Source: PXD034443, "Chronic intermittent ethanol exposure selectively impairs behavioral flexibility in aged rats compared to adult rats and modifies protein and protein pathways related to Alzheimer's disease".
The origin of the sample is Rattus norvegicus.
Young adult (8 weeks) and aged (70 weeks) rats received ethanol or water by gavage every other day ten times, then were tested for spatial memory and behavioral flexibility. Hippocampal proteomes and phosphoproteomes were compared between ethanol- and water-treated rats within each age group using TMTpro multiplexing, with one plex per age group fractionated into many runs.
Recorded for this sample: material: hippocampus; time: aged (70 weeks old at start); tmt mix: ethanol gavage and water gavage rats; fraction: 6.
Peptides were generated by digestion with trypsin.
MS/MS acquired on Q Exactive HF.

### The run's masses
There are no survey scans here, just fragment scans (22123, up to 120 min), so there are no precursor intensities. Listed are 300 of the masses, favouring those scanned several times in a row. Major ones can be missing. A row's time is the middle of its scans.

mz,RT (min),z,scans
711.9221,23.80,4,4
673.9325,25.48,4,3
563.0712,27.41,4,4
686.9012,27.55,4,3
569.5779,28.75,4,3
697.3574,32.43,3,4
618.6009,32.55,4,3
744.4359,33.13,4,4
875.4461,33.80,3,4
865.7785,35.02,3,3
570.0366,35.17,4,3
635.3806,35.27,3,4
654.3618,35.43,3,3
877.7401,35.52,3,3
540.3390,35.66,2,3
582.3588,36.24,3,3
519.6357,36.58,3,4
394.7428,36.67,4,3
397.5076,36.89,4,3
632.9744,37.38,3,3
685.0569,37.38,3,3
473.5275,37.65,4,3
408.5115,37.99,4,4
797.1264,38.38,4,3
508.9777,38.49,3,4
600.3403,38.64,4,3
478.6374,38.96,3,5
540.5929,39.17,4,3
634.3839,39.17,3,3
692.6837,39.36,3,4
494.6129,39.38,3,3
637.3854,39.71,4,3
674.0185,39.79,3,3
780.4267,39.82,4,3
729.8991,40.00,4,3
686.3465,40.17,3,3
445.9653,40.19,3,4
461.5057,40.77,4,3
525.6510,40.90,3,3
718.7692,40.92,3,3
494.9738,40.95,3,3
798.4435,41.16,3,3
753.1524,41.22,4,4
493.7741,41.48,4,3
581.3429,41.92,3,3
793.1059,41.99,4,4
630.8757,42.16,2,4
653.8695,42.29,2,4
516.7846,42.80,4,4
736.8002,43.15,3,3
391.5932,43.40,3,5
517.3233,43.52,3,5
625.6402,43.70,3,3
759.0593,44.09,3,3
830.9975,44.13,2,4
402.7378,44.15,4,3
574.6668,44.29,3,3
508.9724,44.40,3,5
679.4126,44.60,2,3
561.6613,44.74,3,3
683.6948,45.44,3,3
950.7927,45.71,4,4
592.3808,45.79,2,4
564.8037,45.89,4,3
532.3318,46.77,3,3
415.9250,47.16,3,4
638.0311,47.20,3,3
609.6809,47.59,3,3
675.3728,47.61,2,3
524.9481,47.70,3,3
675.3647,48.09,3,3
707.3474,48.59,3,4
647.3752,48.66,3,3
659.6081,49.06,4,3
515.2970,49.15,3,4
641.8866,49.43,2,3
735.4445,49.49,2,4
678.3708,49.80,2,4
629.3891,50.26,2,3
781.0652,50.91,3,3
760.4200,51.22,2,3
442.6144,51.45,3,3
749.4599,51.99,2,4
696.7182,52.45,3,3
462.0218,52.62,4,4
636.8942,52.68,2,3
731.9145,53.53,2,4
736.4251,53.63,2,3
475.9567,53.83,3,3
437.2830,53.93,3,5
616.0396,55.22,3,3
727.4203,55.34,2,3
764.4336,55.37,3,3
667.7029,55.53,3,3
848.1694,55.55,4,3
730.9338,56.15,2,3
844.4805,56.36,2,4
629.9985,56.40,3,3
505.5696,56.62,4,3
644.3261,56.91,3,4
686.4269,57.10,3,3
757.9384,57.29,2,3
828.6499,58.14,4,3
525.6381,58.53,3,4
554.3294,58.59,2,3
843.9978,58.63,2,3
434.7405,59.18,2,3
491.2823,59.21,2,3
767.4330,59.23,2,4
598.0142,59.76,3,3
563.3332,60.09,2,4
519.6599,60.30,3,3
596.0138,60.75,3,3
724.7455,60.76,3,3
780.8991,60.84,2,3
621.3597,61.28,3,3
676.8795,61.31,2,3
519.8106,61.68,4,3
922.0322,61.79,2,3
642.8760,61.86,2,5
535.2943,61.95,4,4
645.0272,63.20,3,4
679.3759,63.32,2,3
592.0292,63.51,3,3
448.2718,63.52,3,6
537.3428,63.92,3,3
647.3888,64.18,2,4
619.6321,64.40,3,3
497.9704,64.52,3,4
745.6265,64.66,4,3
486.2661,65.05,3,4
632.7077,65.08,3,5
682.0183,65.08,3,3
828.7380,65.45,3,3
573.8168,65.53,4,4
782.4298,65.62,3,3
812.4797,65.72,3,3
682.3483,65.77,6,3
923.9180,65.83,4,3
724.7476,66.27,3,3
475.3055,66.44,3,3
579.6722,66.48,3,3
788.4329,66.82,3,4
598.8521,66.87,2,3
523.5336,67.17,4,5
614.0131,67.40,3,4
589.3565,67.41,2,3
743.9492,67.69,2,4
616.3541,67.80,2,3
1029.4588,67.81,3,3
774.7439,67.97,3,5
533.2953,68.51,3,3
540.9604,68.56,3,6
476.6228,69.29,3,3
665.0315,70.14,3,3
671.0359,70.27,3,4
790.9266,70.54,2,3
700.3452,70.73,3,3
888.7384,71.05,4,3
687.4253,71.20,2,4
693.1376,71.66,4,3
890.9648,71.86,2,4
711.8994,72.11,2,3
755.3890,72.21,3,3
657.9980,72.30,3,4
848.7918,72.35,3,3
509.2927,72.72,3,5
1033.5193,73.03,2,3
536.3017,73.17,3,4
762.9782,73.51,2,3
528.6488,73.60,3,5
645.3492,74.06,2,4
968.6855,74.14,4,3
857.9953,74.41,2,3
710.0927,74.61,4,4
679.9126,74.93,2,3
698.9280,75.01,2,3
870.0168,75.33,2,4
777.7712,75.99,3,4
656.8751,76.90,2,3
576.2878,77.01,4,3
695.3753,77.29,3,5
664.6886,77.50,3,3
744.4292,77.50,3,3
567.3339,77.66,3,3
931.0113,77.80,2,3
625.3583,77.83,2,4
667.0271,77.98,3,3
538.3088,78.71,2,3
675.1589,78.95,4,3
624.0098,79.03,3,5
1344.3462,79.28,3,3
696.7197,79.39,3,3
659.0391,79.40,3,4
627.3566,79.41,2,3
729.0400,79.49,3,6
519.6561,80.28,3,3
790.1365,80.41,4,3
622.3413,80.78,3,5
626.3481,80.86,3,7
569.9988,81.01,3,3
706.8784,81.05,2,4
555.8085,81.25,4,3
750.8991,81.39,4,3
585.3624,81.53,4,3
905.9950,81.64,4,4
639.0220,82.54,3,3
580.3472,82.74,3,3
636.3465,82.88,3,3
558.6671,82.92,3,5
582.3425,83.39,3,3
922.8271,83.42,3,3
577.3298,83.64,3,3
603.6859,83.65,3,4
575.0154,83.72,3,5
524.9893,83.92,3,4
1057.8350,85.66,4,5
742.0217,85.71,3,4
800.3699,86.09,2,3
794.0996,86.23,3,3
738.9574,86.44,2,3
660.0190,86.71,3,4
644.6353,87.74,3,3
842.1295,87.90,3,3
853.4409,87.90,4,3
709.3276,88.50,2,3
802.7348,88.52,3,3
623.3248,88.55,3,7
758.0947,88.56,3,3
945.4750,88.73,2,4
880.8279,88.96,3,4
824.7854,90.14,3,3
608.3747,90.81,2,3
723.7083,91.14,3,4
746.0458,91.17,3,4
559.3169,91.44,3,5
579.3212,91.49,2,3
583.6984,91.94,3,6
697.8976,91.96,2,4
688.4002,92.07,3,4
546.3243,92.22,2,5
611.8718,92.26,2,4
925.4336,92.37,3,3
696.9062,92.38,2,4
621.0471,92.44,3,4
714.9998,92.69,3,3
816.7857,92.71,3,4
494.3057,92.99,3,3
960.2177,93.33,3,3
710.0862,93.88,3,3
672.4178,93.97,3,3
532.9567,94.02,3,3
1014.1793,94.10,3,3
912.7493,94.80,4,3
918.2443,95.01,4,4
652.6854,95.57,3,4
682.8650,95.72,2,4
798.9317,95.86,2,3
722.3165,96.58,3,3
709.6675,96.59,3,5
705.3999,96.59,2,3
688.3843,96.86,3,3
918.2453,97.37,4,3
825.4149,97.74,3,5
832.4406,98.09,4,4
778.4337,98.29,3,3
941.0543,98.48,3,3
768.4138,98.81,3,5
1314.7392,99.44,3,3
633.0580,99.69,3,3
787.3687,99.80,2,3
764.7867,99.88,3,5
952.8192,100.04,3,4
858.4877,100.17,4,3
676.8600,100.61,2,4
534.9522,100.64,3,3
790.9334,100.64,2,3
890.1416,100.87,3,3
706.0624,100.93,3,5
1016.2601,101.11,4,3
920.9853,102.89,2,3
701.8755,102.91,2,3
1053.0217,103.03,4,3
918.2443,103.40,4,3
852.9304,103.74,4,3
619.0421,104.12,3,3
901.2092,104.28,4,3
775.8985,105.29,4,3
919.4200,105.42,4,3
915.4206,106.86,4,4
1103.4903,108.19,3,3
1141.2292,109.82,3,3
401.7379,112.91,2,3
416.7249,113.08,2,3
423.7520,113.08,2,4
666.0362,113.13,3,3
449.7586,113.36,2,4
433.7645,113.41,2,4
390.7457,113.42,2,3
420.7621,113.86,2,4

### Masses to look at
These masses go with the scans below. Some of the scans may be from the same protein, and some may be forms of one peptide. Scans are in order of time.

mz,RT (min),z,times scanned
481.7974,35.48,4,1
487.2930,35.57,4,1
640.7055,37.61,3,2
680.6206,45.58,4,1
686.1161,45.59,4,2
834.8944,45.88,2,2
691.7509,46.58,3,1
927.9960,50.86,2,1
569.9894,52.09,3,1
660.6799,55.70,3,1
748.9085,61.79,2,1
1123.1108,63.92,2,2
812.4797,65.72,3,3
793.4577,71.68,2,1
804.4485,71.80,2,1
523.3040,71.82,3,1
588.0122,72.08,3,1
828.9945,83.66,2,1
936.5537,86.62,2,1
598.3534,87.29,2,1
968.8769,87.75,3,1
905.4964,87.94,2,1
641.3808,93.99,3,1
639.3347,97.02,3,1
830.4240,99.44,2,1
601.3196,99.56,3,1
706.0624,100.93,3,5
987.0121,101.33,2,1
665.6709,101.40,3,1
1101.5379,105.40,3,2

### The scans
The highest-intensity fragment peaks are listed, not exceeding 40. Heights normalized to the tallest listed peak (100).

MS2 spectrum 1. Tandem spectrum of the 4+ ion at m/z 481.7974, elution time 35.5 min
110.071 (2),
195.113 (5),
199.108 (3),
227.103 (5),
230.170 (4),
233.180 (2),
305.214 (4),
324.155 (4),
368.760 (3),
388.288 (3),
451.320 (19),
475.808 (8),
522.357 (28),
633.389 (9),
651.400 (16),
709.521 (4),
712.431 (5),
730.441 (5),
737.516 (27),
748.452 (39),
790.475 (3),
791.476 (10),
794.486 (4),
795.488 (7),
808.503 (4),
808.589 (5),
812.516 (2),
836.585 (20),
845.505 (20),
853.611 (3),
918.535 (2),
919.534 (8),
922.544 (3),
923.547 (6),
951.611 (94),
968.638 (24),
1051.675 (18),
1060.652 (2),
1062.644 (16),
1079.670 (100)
Sequence: [+304.2071]-K[+304.2071]VDQPPEAK[+304.2071] (prob. 0.99)
Annotated peaks:
b4: 1079.670
b3: 951.611
y4: 748.452
y2: 522.357
b1: 737.516
y5: 845.505
b2: 836.585
y1: 451.320
a4: 1051.675
b4-NH3: 1062.644
y3: 651.400
y3-H2O: 633.389
a2: 808.589
internal-PP: 195.113
internal-PE: 227.103
y4-H2O: 730.441
intact tag: 305.214
a1: 709.521
internal-PPE: 324.155
internal-PE-CO: 199.108

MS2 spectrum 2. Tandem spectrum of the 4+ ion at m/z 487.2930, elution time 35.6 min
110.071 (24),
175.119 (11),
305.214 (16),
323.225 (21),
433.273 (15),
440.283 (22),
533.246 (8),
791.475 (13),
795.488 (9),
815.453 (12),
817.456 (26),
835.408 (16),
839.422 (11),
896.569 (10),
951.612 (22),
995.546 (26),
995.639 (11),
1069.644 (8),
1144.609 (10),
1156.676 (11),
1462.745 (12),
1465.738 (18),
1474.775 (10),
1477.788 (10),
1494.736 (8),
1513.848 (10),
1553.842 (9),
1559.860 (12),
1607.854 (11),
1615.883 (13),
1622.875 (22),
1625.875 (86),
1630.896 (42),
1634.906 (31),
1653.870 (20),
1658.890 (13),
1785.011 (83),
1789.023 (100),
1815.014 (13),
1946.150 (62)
Sequence: no peptide assigned

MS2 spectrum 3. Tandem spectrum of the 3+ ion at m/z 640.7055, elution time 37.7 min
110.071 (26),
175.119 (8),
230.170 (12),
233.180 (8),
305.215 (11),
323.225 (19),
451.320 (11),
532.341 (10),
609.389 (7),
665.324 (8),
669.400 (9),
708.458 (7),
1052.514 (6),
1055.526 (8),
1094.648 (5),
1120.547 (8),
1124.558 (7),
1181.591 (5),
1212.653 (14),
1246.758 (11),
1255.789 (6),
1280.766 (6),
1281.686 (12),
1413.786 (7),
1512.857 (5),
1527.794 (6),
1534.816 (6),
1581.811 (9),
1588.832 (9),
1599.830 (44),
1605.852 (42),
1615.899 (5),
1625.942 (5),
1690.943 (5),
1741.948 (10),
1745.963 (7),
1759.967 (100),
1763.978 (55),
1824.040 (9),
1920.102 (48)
Sequence: [+304.2071]-MNDK[+304.2071]DVSAK[+304.2071] (prob. 0.65); something unlisted (prob. 0.35)
Annotated peaks:
precursor: 1920.102
b5: 1212.653
intact tag: 305.215
y1: 451.320
b3: 665.324
y3: 609.389
y4: 708.458
y6: 1255.789

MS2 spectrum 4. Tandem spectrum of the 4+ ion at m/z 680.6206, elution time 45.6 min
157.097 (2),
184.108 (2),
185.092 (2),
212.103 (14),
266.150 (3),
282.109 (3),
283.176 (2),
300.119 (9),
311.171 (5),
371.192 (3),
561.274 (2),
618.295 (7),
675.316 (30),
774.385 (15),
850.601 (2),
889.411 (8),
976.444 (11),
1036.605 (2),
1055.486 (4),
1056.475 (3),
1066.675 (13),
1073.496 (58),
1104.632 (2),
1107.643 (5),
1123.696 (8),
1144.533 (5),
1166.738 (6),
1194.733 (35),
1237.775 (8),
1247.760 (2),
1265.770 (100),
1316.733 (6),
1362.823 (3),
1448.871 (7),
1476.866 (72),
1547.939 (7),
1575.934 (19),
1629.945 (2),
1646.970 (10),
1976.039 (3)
Sequence: [+304.2071]-IK[+304.2071]TDGAAPNVAPSDVGGGGGTNR (prob. 0.99)
Annotated peaks:
b7: 1265.770
b9: 1476.866
y12: 1073.496
b6: 1194.733
y8: 675.316
b10: 1575.934
y9: 774.385
internal-PN: 212.103
b4: 1066.675
y11: 976.444
b11: 1646.970
internal-PSD: 300.119
b5: 1123.696
y10: 889.411
a7: 1237.775
a9: 1448.871
a10: 1547.939
y7: 618.295
a6: 1166.738
y13: 1144.533
internal-PNV: 311.171
y12-H2O: 1055.486
y12-NH3: 1056.475
internal-PSD-H2O: 282.109
b8: 1362.823
y6: 561.274
b7-H2O: 1247.760
internal-PN-CO: 184.108
b2: 850.601
b11-NH3: 1629.945
internal-VG: 157.097
internal-PS: 185.092

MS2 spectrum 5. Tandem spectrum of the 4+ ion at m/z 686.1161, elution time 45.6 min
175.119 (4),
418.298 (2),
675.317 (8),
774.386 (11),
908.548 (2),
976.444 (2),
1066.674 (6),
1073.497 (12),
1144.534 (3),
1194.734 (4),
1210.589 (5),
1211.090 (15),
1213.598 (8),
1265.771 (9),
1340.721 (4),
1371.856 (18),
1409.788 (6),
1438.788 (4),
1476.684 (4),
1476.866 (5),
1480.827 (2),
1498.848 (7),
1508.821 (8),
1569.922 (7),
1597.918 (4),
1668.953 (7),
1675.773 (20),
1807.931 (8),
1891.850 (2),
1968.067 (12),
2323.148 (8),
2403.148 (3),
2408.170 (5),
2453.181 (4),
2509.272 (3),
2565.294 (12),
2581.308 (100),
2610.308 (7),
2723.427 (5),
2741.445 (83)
Sequence: not identified

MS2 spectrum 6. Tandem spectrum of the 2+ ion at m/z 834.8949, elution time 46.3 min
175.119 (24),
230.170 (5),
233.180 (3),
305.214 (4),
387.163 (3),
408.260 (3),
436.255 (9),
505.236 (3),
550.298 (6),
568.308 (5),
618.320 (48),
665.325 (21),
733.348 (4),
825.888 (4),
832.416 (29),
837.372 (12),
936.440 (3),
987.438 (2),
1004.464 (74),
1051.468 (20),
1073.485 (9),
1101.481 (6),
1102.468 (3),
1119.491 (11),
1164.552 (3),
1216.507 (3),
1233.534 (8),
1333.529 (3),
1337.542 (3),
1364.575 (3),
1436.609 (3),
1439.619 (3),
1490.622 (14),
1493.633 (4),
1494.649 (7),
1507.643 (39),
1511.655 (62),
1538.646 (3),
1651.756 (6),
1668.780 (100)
Sequence: [+304.2071]-MNN[+0.9840]GDVDLTNDR (prob. 0.99)
Annotated peaks:
precursor: 1668.780
y9: 1004.464
y5: 618.320
y7: 832.416
y1: 175.119
b3: 665.325
b7: 1051.468
b5: 837.372
y10: 1119.491
b1: 436.255
y11: 1233.534
b2: 550.298
y10-H2O: 1101.481
y6: 733.348
intact tag: 305.214
precursor-H2O++: 825.888
a1: 408.260
y4: 505.236
b6: 936.440
y11-NH3: 1216.507
b8: 1164.552
y3-NH3: 387.163
y10-NH3: 1102.468
y9-NH3: 987.438

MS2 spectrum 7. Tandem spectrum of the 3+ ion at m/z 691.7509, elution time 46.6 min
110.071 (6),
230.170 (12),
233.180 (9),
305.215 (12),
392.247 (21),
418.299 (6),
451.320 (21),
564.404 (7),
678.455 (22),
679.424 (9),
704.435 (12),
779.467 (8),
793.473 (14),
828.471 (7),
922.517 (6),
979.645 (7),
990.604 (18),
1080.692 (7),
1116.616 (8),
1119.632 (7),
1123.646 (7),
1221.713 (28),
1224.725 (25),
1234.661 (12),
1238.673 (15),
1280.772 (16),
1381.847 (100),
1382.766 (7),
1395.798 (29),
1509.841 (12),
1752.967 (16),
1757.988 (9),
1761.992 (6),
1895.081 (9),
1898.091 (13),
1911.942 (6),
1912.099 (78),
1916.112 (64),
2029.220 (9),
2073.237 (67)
Sequence: [+304.2071]-LK[+304.2071]ETAEN[+0.9840]NLK[+304.2071] (prob. 0.95); [+304.2071]-LK[+304.2071]ETAENN[+0.9840]LK[+304.2071] (prob. 0.05)
These differ only in where the modification sits.
Annotated peaks (best match):
precursor: 2073.237
b7: 1395.798
y1: 451.320
b6: 1280.772
y4: 793.473
intact tag: 305.215
b8: 1509.841
y2: 564.404
b4: 1080.692
y9++: 828.471
b3: 979.645
b1: 418.299
y5: 922.517

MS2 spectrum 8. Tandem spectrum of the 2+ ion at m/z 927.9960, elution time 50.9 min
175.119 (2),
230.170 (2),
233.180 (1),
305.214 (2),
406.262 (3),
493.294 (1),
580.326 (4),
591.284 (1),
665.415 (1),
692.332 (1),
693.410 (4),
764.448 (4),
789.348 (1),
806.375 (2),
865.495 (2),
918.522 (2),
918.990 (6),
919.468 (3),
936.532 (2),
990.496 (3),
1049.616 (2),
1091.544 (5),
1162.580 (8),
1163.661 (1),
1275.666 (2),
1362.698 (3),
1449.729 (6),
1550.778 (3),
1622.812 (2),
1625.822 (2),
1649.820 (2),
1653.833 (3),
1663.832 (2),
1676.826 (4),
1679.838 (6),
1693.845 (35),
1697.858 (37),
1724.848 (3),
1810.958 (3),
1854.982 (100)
Sequence: [+304.2071]-TSSIATALNTSGAGGSR (prob. 0.99)
Annotated peaks:
precursor: 1854.982
y13: 1162.580
y16: 1449.729
precursor-H2O++: 918.990
y12: 1091.544
b5: 764.448
b4: 693.410
b3: 580.326
b1: 406.262
y15: 1362.698
y11: 990.496
y10: 919.468
b6: 865.495
b7: 936.532
y14: 1275.666
y9: 806.375
b8: 1049.616
b7-H2O: 918.522
y1: 175.119
intact tag: 305.214
b16-NH3: 1663.832
a4: 665.415
b2: 493.294
y7: 591.284
y8: 692.332
y9-NH3: 789.348
b9: 1163.661

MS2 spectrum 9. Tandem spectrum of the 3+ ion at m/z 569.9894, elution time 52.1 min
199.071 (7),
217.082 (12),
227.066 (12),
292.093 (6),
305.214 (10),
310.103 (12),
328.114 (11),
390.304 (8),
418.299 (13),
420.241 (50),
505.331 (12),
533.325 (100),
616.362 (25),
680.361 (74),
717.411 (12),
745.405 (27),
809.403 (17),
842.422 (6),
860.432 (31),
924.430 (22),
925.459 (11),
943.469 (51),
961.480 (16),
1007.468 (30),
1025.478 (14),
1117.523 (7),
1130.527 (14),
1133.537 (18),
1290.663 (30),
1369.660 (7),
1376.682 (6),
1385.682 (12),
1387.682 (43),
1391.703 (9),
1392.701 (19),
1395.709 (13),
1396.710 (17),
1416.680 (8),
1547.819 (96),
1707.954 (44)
Sequence: no confident match

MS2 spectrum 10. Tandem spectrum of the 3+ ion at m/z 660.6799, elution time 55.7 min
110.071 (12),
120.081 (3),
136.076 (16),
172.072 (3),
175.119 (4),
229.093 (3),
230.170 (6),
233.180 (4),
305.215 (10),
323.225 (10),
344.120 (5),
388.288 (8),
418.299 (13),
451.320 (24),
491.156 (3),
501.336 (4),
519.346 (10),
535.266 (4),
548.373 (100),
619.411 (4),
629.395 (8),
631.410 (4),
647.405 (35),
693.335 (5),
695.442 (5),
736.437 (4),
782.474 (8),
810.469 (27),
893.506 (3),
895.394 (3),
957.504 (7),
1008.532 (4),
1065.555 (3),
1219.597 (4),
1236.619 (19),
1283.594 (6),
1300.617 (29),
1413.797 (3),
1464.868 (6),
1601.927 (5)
Sequence: [+304.2071]-LTQYM[+15.9949]DGNGMPK[+304.2071] as its M+1 isotope (prob. 0.99)
Annotated peaks:
y2: 548.373
b3: 647.405
b9: 1300.617
b4: 810.469
y1: 451.320
b9-CH4SO: 1236.619
imm(Y): 136.076
b1: 418.299
intact tag: 305.215
b2: 519.346
a4: 782.474
b3-H2O: 629.395
b5: 957.504
b9-NH3: 1283.594
internal-DGNG: 344.120
y4: 736.437
b6-CH4SO: 1008.532
a3: 619.411
b2-H2O: 501.336
b5-CH4SO: 893.506
internal-GNG: 229.093
b7-CH4SO: 1065.555
internal-GN: 172.072

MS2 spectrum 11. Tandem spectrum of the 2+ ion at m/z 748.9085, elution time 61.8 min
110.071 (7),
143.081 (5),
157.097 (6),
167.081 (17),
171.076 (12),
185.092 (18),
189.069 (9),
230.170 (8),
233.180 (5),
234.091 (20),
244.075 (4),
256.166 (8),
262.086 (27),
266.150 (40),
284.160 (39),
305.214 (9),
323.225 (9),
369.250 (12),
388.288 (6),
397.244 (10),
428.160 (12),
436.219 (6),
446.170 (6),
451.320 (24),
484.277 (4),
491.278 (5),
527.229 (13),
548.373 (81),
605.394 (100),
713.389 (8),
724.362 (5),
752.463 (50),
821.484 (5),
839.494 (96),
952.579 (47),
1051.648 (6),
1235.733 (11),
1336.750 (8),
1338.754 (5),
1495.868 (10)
Sequence: C[+57.0215]TPSVISFGPK[+304.2071] (prob. 0.99)
Annotated peaks:
y3: 605.394
y5: 839.494
y2: 548.373
y4: 752.463
y6: 952.579
internal-PSV-H2O: 266.150
internal-PSV: 284.160
b2: 262.086
y1: 451.320
a2: 234.091
internal-PS: 185.092
internal-PS-H2O: 167.081
b5-H2O: 527.229
b4-H2O: 428.160
y9: 1235.733
internal-PSVI: 397.244
intact tag: 305.214
b4: 446.170
y7: 1051.648
internal-PS-CO: 157.097
y5-H2O: 821.484
internal-PSVIS: 484.277
b2-H2O: 244.075

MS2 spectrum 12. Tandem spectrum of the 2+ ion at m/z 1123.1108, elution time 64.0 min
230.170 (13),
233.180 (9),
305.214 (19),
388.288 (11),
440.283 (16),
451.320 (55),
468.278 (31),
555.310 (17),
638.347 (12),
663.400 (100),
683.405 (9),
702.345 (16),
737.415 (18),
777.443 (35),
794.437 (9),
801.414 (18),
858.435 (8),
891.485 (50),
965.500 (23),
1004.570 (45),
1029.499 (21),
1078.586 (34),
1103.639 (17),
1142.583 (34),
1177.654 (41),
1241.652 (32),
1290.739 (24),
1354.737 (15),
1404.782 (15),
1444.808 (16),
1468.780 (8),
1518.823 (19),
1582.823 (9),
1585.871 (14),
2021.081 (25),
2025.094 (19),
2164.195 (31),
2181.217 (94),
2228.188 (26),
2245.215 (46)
Sequence: [+304.2071]-YSM[+15.9949]VGGNLVINNPDK[+304.2071] (prob. 0.99)
Annotated peaks:
y3: 663.400
y1: 451.320
y5: 891.485
precursor: 2245.215
y6: 1004.570
b9-CH4SO: 1177.654
y4: 777.443
b8-CH4SO: 1078.586
b8: 1142.583
b9: 1241.652
b1: 468.278
b10-CH4SO: 1290.739
b7-CH4SO: 965.500
b7: 1029.499
b12-CH4SO: 1518.823
intact tag: 305.214
b4: 801.414
b4-CH4SO: 737.415
y7: 1103.639
b2: 555.310
b3: 702.345
y11: 1444.808
a1: 440.283
b11-CH4SO: 1404.782
b10: 1354.737
b3-CH4SO: 638.347
b5-CH4SO: 794.437
b12: 1582.823
b11: 1468.780
b5: 858.435

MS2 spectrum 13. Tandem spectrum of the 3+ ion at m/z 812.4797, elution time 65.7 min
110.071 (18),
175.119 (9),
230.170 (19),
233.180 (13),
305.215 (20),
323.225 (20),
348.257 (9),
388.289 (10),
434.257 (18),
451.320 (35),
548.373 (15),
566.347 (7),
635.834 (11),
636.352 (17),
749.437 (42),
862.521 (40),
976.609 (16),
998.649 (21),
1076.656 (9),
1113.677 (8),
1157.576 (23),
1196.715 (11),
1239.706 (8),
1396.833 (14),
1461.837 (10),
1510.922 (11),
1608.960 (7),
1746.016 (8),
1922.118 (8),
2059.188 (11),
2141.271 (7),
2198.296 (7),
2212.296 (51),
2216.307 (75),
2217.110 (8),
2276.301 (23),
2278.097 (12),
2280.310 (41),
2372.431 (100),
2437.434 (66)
Sequence: [+304.2071]-ETTIIITVM[+15.9949]DK[+304.2071]DK[+304.2071] (prob. 0.99)
Annotated peaks:
b4: 749.437
b5: 862.521
y1: 451.320
y3: 998.649
intact tag: 305.215
b1: 434.257
b3: 636.352
y7-CH4SO: 1396.833
y5-CH4SO: 1196.715
b7: 1076.656
y4: 1113.677
y2: 566.347

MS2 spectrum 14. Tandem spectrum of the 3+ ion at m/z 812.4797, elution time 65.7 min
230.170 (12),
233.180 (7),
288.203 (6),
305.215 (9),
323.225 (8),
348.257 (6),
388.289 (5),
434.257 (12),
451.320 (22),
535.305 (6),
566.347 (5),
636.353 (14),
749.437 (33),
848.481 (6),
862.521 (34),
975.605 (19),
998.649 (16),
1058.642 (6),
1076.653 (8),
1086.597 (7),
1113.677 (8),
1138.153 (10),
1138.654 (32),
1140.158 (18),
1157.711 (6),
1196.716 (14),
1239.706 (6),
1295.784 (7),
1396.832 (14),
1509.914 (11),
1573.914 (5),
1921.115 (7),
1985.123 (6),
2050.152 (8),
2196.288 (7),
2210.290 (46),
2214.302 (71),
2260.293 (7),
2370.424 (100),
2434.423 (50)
The same precursor as scan 13 and at about the same time. Shared peaks include scan 13's b3, b4, b5, b7, y1, y2, y3 and y4.
Sequence: [+304.2071]-ETTIIITVM[+15.9949]DK[+304.2071]DK[+304.2071] (prob. 0.99)
Annotated peaks:
b5: 862.521
b4: 749.437
y1: 451.320
b6: 975.605
y3: 998.649
y7-CH4SO: 1396.832
y5-CH4SO: 1196.716
b3: 636.353
b1: 434.257
y8-CH4SO: 1509.914
intact tag: 305.215
b7: 1076.653
y4: 1113.677
y6-CH4SO: 1295.784
b12-CH4SO: 1921.115
b8-H2O: 1157.711
b7-H2O: 1058.642
b12: 1985.123
b2: 535.305
y2: 566.347
y8: 1573.914

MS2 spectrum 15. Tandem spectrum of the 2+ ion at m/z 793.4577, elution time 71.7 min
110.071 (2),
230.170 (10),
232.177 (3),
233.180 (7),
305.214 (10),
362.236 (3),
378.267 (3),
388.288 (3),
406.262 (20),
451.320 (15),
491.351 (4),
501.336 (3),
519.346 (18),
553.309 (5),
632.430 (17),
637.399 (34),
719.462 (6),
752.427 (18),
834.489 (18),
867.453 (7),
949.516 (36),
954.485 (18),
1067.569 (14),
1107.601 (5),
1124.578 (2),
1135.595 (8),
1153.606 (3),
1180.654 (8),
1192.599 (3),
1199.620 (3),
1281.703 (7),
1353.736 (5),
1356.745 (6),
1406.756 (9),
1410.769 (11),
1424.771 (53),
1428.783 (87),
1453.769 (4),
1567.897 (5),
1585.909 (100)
Sequence: [+304.2071]-TILSDDWK[+304.2071] (prob. 0.99)
Annotated peaks:
precursor: 1585.909
b6: 949.516
y2: 637.399
b1: 406.262
y5: 954.485
b5: 834.489
b2: 519.346
y3: 752.427
b3: 632.430
y1: 451.320
y6: 1067.569
intact tag: 305.214
y7: 1180.654
b7: 1135.595
y4: 867.453
b4: 719.462
a7: 1107.601
a2: 491.351
b2-H2O: 501.336
a1: 378.267

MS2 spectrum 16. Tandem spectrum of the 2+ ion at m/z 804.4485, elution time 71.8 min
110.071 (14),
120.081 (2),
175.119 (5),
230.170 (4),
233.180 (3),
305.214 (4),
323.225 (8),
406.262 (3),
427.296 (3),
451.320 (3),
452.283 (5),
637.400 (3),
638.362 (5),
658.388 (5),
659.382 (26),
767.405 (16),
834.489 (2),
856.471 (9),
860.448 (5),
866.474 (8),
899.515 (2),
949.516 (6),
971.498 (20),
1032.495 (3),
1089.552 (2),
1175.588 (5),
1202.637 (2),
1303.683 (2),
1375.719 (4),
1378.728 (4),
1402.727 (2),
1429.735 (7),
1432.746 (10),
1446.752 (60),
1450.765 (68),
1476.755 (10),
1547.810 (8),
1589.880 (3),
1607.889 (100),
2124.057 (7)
Sequence: [+304.2071]-TILSDDWK[+304.2071] + a sodium ion in place of a proton (+21.982 Da) (site open) (prob. 0.40); something unlisted (prob. 0.60)
Annotated peaks:
precursor: 1607.889
b6: 971.498
b5: 856.471
intact tag: 305.214
y2: 637.400
y1: 451.320
b1: 406.262
y7: 1202.637
y6: 1089.552

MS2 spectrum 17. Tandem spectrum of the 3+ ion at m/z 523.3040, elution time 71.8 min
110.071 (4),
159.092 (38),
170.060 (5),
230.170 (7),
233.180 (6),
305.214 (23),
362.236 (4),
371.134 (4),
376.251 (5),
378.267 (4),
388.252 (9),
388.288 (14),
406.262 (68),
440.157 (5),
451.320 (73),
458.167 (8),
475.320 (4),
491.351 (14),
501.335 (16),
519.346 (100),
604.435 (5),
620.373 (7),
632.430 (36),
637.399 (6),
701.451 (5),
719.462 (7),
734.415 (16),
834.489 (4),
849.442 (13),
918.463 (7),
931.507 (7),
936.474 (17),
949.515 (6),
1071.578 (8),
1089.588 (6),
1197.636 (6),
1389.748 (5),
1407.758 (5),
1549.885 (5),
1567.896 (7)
Relative to scan 15, the neutral mass is about 18.01 Da lighter. The peaks in common include that scan's b1, b2, b3, b4, b5, y1 and y2. Shifted by that mass: scan 15's b6 to 931.507, y3 to 734.415, y4 to 849.442, y5 to 936.474.
Sequence: [+304.2071]-TILSDD[-18.0106]WK[+304.2071] (prob. 0.90)
Annotated peaks:
b2: 519.346
y1: 451.320
b1: 406.262
imm(W): 159.092
b3: 632.430
intact tag: 305.214
y5: 936.474
y3: 734.415
b2-H2O: 501.335
a2: 491.351
y4: 849.442
y5-H2O: 918.463
y2-NH3: 620.373
b6: 931.507
precursor: 1567.896
b4: 719.462
y2: 637.399
a3: 604.435
b4-H2O: 701.451
a1: 378.267
b5: 834.489

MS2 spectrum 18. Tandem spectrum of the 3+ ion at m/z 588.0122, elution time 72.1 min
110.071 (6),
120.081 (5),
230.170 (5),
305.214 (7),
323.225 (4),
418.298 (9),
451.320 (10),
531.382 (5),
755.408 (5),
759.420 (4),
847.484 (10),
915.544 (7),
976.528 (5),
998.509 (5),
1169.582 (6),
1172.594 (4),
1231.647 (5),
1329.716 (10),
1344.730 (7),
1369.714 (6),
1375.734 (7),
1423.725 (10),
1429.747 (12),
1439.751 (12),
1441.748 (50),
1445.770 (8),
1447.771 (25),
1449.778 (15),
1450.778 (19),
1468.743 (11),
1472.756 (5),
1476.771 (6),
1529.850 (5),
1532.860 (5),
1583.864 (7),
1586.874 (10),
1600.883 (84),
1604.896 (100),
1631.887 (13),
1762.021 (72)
Sequence: [+304.2071]-LLSNDEVTIK[+304.2071], carrying a sodium ion in place of a proton (+21.982 Da) at an undetermined site (prob. 0.40); something unlisted (prob. 0.60)
Annotated peaks:
precursor: 1762.021
y1: 451.320
b5: 847.484
b1: 418.298
y5: 915.544
intact tag: 305.214
y9: 1344.730
b2: 531.382
b6: 998.509
y8: 1231.647

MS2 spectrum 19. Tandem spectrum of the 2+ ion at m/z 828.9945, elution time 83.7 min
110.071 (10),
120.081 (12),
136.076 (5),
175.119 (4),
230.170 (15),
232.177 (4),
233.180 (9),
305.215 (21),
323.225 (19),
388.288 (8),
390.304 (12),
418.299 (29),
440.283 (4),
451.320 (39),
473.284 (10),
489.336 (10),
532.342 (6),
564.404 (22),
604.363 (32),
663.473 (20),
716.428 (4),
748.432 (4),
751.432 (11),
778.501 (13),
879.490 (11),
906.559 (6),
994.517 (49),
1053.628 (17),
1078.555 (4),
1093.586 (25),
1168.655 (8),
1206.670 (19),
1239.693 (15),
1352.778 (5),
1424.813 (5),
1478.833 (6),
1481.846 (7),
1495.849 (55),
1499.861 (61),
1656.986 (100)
Sequence: [+304.2071]-IADFQDVLK[+304.2071] (prob. 0.99)
Annotated peaks:
precursor: 1656.986
b6: 994.517
y1: 451.320
b3: 604.363
b1: 418.299
b7: 1093.586
y2: 564.404
intact tag: 305.215
y3: 663.473
b8: 1206.670
y6: 1053.628
y8: 1239.693
y4: 778.501
a1: 390.304
imm(F): 120.081
b5: 879.490
b4: 751.432
b2: 489.336
y7: 1168.655
y5: 906.559

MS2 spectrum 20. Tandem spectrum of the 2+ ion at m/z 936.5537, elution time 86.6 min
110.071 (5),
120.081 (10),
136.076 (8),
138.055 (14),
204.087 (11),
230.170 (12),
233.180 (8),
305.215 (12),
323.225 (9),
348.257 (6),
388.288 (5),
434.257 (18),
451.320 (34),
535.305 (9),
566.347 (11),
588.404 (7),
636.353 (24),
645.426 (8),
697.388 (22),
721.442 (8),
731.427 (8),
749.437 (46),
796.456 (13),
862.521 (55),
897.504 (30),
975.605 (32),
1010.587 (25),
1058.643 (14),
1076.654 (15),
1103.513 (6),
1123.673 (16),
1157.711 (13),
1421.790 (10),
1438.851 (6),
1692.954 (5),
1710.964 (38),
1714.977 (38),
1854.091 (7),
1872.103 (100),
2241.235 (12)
Relative to scan 13, this peptide measures about 563.32 Da lighter. Recurring here: that scan's b1, b3, b4, b5, b7, y1 and y2.
Sequence: [+304.2071]-ETTIIITVMDK[+304.2071] (prob. 0.99)
Annotated peaks:
precursor: 1872.103
b5: 862.521
b4: 749.437
y1: 451.320
b6: 975.605
y5: 897.504
y6: 1010.587
b3: 636.353
y3: 697.388
b1: 434.257
y7: 1123.673
b7: 1076.654
b7-H2O: 1058.643
y4: 796.456
b8-H2O: 1157.711
intact tag: 305.215
y2: 566.347
b10: 1421.790
b2: 535.305
b4-H2O: 731.427
a4: 721.442
y10: 1438.851

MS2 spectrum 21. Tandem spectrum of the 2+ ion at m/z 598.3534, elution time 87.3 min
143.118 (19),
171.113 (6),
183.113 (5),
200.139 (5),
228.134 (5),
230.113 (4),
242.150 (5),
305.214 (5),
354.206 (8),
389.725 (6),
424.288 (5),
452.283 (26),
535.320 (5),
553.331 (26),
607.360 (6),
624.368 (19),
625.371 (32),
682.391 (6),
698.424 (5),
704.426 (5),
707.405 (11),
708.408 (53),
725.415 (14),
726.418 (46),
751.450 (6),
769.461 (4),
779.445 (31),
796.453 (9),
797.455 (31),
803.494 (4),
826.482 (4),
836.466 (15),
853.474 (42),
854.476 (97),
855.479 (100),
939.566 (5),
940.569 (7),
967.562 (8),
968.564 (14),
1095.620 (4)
Sequence: no peptide assigned

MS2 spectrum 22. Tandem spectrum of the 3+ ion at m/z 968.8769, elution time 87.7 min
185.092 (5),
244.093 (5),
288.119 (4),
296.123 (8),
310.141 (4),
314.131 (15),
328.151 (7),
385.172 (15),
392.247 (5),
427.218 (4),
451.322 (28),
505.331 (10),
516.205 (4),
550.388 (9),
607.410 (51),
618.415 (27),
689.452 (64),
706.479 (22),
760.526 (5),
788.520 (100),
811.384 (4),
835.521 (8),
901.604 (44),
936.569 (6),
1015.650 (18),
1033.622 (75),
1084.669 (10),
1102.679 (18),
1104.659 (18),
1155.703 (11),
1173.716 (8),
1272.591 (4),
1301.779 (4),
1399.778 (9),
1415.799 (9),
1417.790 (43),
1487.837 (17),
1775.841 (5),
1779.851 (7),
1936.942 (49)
Sequence: [+304.2071]-SLIAVINSAQDAPSEAPTEVGVK[+304.2071] (prob. 0.99)
Annotated peaks:
b5: 788.520
y7: 1033.622
b4: 689.452
y3: 607.410
b6: 901.604
y11: 1417.790
y1: 451.322
b3: 618.415
y4: 706.479
b7: 1015.650
y8: 1104.659
b8: 1102.679
b12: 1487.837
internal-APSE: 385.172
b9-H2O: 1155.703
b2: 505.331
b8-H2O: 1084.669
b11-NH3: 1399.778
y2: 550.388
y5: 835.521
b9: 1173.716
internal-PTE: 328.151
y6: 936.569
internal-PS: 185.092
internal-QD: 244.093
a5: 760.526
b1: 392.247
internal-PTEV: 427.218
internal-PTE-H2O: 310.141
internal-SEA: 288.119
b10: 1301.779

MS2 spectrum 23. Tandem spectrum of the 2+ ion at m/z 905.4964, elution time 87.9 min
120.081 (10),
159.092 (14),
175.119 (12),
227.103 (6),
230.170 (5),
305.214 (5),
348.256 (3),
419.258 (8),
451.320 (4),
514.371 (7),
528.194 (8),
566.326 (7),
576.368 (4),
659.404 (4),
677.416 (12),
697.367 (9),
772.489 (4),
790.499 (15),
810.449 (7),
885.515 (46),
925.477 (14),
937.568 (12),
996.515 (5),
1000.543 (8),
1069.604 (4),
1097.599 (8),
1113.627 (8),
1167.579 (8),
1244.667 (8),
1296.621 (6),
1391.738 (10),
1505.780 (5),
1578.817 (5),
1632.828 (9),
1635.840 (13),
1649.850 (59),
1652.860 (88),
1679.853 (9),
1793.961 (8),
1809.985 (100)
Sequence: [+304.2071]-NFMLDANGELLIR (prob. 0.99)
Annotated peaks:
precursor: 1809.985
y8: 885.515
b5: 925.477
y1: 175.119
imm(F): 120.081
y12: 1391.738
b3: 697.367
b1: 419.258
b8: 1167.579
y11: 1244.667
y9: 1000.543
y10: 1113.627
y4: 514.371
b4: 810.449
b2: 566.326
b9: 1296.621
b6: 996.515
intact tag: 305.214

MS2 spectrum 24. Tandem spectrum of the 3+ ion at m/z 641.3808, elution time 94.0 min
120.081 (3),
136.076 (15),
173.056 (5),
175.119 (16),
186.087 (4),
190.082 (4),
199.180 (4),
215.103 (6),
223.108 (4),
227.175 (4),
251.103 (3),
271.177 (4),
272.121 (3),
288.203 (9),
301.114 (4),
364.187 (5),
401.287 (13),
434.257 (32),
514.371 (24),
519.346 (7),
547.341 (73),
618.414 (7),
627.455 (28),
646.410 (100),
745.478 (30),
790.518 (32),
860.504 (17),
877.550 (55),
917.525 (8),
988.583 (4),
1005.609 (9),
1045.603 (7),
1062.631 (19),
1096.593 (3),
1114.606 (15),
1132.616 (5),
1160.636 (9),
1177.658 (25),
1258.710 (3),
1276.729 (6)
Sequence: [+304.2071]-EIVVDGQSYLLLIR (prob. 0.99)
Annotated peaks:
b3: 646.410
b2: 547.341
y7: 877.550
y6: 790.518
b1: 434.257
b4: 745.478
y5: 627.455
y10: 1177.658
y4: 514.371
y9: 1062.631
b5: 860.504
y1: 175.119
b8-H2O: 1114.606
imm(Y): 136.076
y3: 401.287
y10-NH3: 1160.636
y2: 288.203
y8: 1005.609
b6: 917.525
a2: 519.346
a3: 618.414
y11: 1276.729
internal-VD: 215.103
b8: 1132.616
internal-DG: 173.056
internal-SYL: 364.187
internal-GQ: 186.087
internal-LL: 227.175
internal-SY-CO: 223.108
y8-NH3: 988.583
y2-NH3: 271.177
internal-DGQ: 301.114
internal-LL-CO: 199.180
internal-SY: 251.103
y11-H2O: 1258.710

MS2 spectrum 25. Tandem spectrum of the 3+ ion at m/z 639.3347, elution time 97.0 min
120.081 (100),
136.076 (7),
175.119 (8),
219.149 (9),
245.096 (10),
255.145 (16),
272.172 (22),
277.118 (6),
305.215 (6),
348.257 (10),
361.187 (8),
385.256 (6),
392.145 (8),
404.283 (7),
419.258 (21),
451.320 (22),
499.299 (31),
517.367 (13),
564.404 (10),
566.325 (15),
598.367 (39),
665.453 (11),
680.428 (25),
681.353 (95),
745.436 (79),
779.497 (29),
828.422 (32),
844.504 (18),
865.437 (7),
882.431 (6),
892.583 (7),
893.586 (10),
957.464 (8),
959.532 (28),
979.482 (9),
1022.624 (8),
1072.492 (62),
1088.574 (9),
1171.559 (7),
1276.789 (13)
Sequence: [+304.2071]-NFDFEDVFVNIPR (prob. 0.99)
Annotated peaks:
imm(F): 120.081
b3: 681.353
y6: 745.436
b6: 1072.492
y5: 598.367
b4: 828.422
y4: 499.299
y8: 959.532
y2: 272.172
b1: 419.258
y7: 844.504
y2-NH3: 255.145
b2: 566.325
y9: 1088.574
b5: 957.464
internal-FVN: 361.187
internal-DFE: 392.145
y1: 175.119
b7: 1171.559
internal-FE: 277.118
intact tag: 305.215
y3: 385.256

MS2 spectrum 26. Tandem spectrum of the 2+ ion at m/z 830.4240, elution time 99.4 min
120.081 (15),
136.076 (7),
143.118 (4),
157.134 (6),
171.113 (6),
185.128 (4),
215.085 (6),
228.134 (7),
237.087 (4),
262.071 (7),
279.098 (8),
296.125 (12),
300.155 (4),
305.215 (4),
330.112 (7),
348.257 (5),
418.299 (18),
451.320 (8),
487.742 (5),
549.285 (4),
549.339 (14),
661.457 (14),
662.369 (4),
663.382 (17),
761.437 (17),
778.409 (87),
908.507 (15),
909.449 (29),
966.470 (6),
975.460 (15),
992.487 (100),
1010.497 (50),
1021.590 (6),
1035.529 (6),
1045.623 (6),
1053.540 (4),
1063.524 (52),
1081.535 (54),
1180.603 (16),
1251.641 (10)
Sequence: [+304.2071]-LMNDMTAVALNY (prob. 0.99)
Annotated peaks:
b6-H2O: 992.487
b4: 778.409
b7: 1081.535
b7-H2O: 1063.524
b6: 1010.497
b5: 909.449
b1: 418.299
b3: 663.382
b8: 1180.603
b2: 549.339
y2: 296.125
b9: 1251.641
y2-NH3: 279.098
internal-LN: 228.134
imm(Y): 136.076
internal-AL-CO: 157.134
internal-AV: 171.113
internal-AL: 185.128
internal-AV-CO: 143.118
a7: 1053.540
intact tag: 305.215

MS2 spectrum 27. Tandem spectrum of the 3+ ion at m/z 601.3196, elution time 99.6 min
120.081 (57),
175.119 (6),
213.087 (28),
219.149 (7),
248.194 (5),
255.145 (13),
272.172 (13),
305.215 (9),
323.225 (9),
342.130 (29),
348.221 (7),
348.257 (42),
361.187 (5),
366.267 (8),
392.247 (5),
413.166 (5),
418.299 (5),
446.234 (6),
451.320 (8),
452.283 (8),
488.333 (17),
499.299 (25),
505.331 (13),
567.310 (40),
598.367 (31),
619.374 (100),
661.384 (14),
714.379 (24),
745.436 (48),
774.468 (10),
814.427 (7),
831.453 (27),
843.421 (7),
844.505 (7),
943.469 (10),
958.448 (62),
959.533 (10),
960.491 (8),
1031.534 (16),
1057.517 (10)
Compared with scan 25, this peptide measures about 114.05 Da lighter. The peaks in common include that scan's y1, y2, y4, y5, y6, y7 and y8. Moved by the same mass: scan 25's b2 to 452.283 (b1 here), b3 to 567.310 (b2 here), b4 to 714.379 (b3 here), b5 to 843.421 (b4 here), b6 to 958.448 (b5 here).
Sequence: [+304.2071]-FDFEDVFVNIPR (prob. 0.99)
Annotated peaks:
b5: 958.448
imm(F): 120.081
y6: 745.436
b2: 567.310
y5: 598.367
y4: 499.299
b3: 714.379
y2: 272.172
y2-NH3: 255.145
b6: 1057.517
y8: 959.533
intact tag: 305.215
b1: 452.283
b4: 843.421
y7: 844.505
y1: 175.119
internal-FVN: 361.187

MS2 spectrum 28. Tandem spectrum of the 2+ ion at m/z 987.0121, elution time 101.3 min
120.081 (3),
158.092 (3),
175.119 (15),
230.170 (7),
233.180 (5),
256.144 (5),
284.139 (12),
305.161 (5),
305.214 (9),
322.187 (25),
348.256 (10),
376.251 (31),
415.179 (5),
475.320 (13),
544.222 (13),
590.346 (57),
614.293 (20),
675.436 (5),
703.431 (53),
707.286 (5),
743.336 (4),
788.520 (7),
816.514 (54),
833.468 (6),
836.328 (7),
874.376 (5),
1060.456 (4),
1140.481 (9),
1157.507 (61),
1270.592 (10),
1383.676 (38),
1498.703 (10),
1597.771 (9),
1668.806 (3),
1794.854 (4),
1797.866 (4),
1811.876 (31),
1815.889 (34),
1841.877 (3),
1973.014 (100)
Sequence: [+304.2071]-AVDLIPWMEYEFR (prob. 0.99)
Annotated peaks:
precursor: 1973.014
y8: 1157.507
b3: 590.346
b5: 816.514
b4: 703.431
y10: 1383.676
b1: 376.251
y2: 322.187
y4: 614.293
y1: 175.119
b2: 475.320
internal-PWME: 544.222
internal-PW: 284.139
y9: 1270.592
a1: 348.256
y11: 1498.703
intact tag: 305.214
y8-NH3: 1140.481
y12: 1597.771
internal-PWMEYE: 836.328
a5: 788.520
internal-PWM: 415.179
a4: 675.436
internal-PWMEY: 707.286
y2-NH3: 305.161
y6: 874.376
internal-PW-CO: 256.144
y5: 743.336
y7: 1060.456
imm(F): 120.081
y1-NH3: 158.092

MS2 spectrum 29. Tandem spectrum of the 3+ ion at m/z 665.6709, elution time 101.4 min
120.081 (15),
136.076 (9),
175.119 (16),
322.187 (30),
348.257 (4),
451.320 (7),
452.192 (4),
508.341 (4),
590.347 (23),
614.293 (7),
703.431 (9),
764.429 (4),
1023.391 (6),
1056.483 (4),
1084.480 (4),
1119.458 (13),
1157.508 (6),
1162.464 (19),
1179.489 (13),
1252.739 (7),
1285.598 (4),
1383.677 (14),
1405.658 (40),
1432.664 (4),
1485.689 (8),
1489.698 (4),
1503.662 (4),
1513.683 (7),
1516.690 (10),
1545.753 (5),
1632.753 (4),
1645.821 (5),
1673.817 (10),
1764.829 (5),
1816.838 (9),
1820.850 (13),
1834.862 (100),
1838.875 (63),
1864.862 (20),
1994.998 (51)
Sequence: no confident match

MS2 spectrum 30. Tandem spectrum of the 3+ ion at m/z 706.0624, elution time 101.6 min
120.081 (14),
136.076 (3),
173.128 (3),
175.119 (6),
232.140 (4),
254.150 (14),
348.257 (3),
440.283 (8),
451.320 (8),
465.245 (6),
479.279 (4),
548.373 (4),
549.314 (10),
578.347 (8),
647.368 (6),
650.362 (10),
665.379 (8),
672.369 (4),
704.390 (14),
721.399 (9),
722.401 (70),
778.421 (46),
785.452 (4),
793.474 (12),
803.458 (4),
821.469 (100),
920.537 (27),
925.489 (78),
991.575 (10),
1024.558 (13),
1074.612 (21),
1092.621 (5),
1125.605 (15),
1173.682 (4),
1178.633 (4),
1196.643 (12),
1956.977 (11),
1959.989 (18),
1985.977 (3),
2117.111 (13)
Sequence: [+304.2071]-SSVSGVVATVFGATGFLGR (prob. 0.99)
Annotated peaks:
b6: 821.469
y9: 925.489
b5: 722.401
y8: 778.421
b7: 920.537
b9-H2O: 1074.612
y11: 1125.605
b5-H2O: 704.390
imm(F): 120.081
y10: 1024.558
a6: 793.474
y12: 1196.643
y5: 549.314
b8: 991.575
y6: 650.362
y7: 721.399
b4: 665.379
b3: 578.347
b4-H2O: 647.368
y1: 175.119
b9: 1092.621
b10-H2O: 1173.682
b2: 479.279
y12-H2O: 1178.633
y2: 232.140
b6-H2O: 803.458

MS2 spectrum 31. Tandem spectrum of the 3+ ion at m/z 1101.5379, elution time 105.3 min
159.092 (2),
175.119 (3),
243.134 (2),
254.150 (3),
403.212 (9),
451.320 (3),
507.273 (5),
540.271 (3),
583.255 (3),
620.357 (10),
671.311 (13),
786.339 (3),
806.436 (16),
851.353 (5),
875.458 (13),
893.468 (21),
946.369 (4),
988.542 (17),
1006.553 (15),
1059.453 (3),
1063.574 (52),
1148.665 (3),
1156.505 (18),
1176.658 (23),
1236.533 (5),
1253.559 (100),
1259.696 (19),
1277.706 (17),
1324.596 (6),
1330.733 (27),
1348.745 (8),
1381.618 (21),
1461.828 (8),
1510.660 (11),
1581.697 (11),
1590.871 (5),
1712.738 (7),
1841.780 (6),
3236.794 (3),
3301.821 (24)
Sequence: [+304.2071]-SDIWSLGITAIEMAEGAPPLC[+57.0215]DMHPMR (prob. 0.50); [+304.2071]-SDLWSLGITAIEMAEGAPPLC[+57.0215]DMHPMR (prob. 0.50)
I/L variants: identical fragment masses.
Annotated peaks (best match):
y10: 1253.559
b7: 1063.574
b10-H2O: 1330.733
b8: 1176.658
b5: 893.468
y12: 1381.618
b9-H2O: 1259.696
y9: 1156.505
b9: 1277.706
b6-H2O: 988.542
b4: 806.436
b6: 1006.553
y5: 671.311
b5-H2O: 875.458
y13: 1510.660
y14: 1581.697
b3: 620.357
y3: 403.212
b10: 1348.745
b11: 1461.828
y15: 1712.738
y11: 1324.596
y16: 1841.780
y10-NH3: 1236.533
b12: 1590.871
b2: 507.273
y7: 946.369
y1: 175.119
y4: 540.271
y8: 1059.453
a8: 1148.665
y6: 786.339
internal-PPLC[+57.0215]D: 583.255
internal-IE: 243.134
imm(W): 159.092

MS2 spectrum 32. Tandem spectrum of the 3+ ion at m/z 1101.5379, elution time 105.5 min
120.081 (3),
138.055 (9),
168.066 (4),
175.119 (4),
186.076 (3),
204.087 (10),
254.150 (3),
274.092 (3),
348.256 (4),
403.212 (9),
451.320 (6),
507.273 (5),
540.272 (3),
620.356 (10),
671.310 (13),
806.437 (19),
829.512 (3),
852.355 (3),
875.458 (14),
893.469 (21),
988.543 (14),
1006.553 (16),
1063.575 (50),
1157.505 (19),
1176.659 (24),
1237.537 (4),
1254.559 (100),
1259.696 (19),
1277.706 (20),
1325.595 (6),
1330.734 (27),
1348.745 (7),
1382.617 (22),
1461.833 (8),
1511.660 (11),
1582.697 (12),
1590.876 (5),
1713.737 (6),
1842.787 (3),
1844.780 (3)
Sequence: [+304.2071]-SDIWSLGITAIEMAEGAPPLC[+57.0215]DMHPMR (prob. 0.50); [+304.2071]-SDLWSLGITAIEMAEGAPPLC[+57.0215]DMHPMR (prob. 0.50)
I/L variants: identical fragment masses.
Annotated peaks (best match):
b7: 1063.575
b10-H2O: 1330.734
b8: 1176.659
b5: 893.469
b9: 1277.706
b9-H2O: 1259.696
b4: 806.437
b6: 1006.553
b6-H2O: 988.543
b5-H2O: 875.458
y5: 671.310
b3: 620.356
y3: 403.212
b11: 1461.833
b10: 1348.745
b12: 1590.876
b2: 507.273
y1: 175.119
y4: 540.272

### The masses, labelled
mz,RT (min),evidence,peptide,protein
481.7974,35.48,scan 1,[+304.2071]-K[+304.2071]VDQPPEAK[+304.2071],Hsph1
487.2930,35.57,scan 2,unassigned,-
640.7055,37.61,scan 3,[+304.2071]-MNDK[+304.2071]DVSAK[+304.2071] (uncertain),"Hsph1, if the peptide is right"
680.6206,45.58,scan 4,[+304.2071]-IK[+304.2071]TDGAAPNVAPSDVGGGGGTNR,Cntn1
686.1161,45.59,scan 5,unassigned,-
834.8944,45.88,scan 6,[+304.2071]-MNN[+0.9840]GDVDLTNDR,Cntn1
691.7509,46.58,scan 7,[+304.2071]-LK[+304.2071]ETAEN[+0.9840]NLK[+304.2071] (site uncertain),Hsph1
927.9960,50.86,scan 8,[+304.2071]-TSSIATALNTSGAGGSR,Mink1
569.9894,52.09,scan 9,unassigned,-
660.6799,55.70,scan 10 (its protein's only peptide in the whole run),[+304.2071]-LTQYM[+15.9949]DGNGMPK[+304.2071] as its M+1 isotope,Camk2d (rests on one peptide)
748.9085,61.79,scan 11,C[+57.0215]TPSVISFGPK[+304.2071],Hsph1
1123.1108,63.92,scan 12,[+304.2071]-YSM[+15.9949]VGGNLVINNPDK[+304.2071],Cntn1
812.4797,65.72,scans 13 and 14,[+304.2071]-ETTIIITVM[+15.9949]DK[+304.2071]DK[+304.2071],Syt7
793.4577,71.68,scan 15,[+304.2071]-TILSDDWK[+304.2071],Cntn1
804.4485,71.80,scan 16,[+304.2071]-TILSDDWK[+304.2071] with a sodium ion in place of a proton (+21.982 Da); the site is not settled (only a guess),"Cntn1, if the peptide is right"
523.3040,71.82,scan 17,[+304.2071]-TILSDD[-18.0106]WK[+304.2071],Cntn1
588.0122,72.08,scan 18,"[+304.2071]-LLSNDEVTIK[+304.2071] and a sodium ion in place of a proton (+21.982 Da), position not fixed by the fragments (only a guess)","Tfg, if the peptide is right"
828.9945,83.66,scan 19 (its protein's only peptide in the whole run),[+304.2071]-IADFQDVLK[+304.2071],Tbc1d13 (rests on one peptide)
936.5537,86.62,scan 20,[+304.2071]-ETTIIITVMDK[+304.2071],Syt7
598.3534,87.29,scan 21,unassigned,-
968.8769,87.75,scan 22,[+304.2071]-SLIAVINSAQDAPSEAPTEVGVK[+304.2071],Cntn1
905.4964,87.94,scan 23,[+304.2071]-NFMLDANGELLIR,Cntn1
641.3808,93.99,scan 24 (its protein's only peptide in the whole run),[+304.2071]-EIVVDGQSYLLLIR,Agap1 (rests on one peptide)
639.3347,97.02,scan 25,[+304.2071]-NFDFEDVFVNIPR,Ndufa9
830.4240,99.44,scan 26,[+304.2071]-LMNDMTAVALNY,Hsph1
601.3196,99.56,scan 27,[+304.2071]-FDFEDVFVNIPR,Ndufa9
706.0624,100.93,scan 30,[+304.2071]-SSVSGVVATVFGATGFLGR,Ndufa9
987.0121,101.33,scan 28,[+304.2071]-AVDLIPWMEYEFR,Cntn1
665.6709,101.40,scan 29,unassigned,-
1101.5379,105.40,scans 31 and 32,[+304.2071]-SDIWSLGITAIEMAEGAPPLC[+57.0215]DMHPMR (I or L uncertain),Mink1

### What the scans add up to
- Scans 1, 7, 11 and 26: 4 peptides of Heat shock protein 105 kDa (Hsph1, Q66HA8). These scans cover residues 34-44, 125-134, 170-181 and 578-586 of its 858 residues. Scan 3 may belong here too.
- Scans 4, 6, 12, 15, 17, 22, 23 and 28: 7 peptides of Contactin-1 (Cntn1, Q63198). These scans cover residues 79-105, 561-573, 645-652, 670-682, 701-723 and 798-820 of its 1021 residues. Scan 16 may belong here too.
- Scans 8, 31 and 32: 2 peptides of Misshapen-like kinase 1 (Mink1, F1LP90). These scans cover residues 214-240 and 674-690 of its 1336 residues.
- Scans 13, 14 and 20: 2 peptides of Synaptotagmin-7 (Syt7, Q62747). These scans cover residues 348-360 of its 403 residues.
- Scans 25, 27 and 30: 3 peptides of NADH dehydrogenase [ubiquinone] 1 alpha subcomplex subunit 9, mitochondrial (Ndufa9, Q5BK63). These scans cover residues 49-67 and 138-150 of its 377 residues.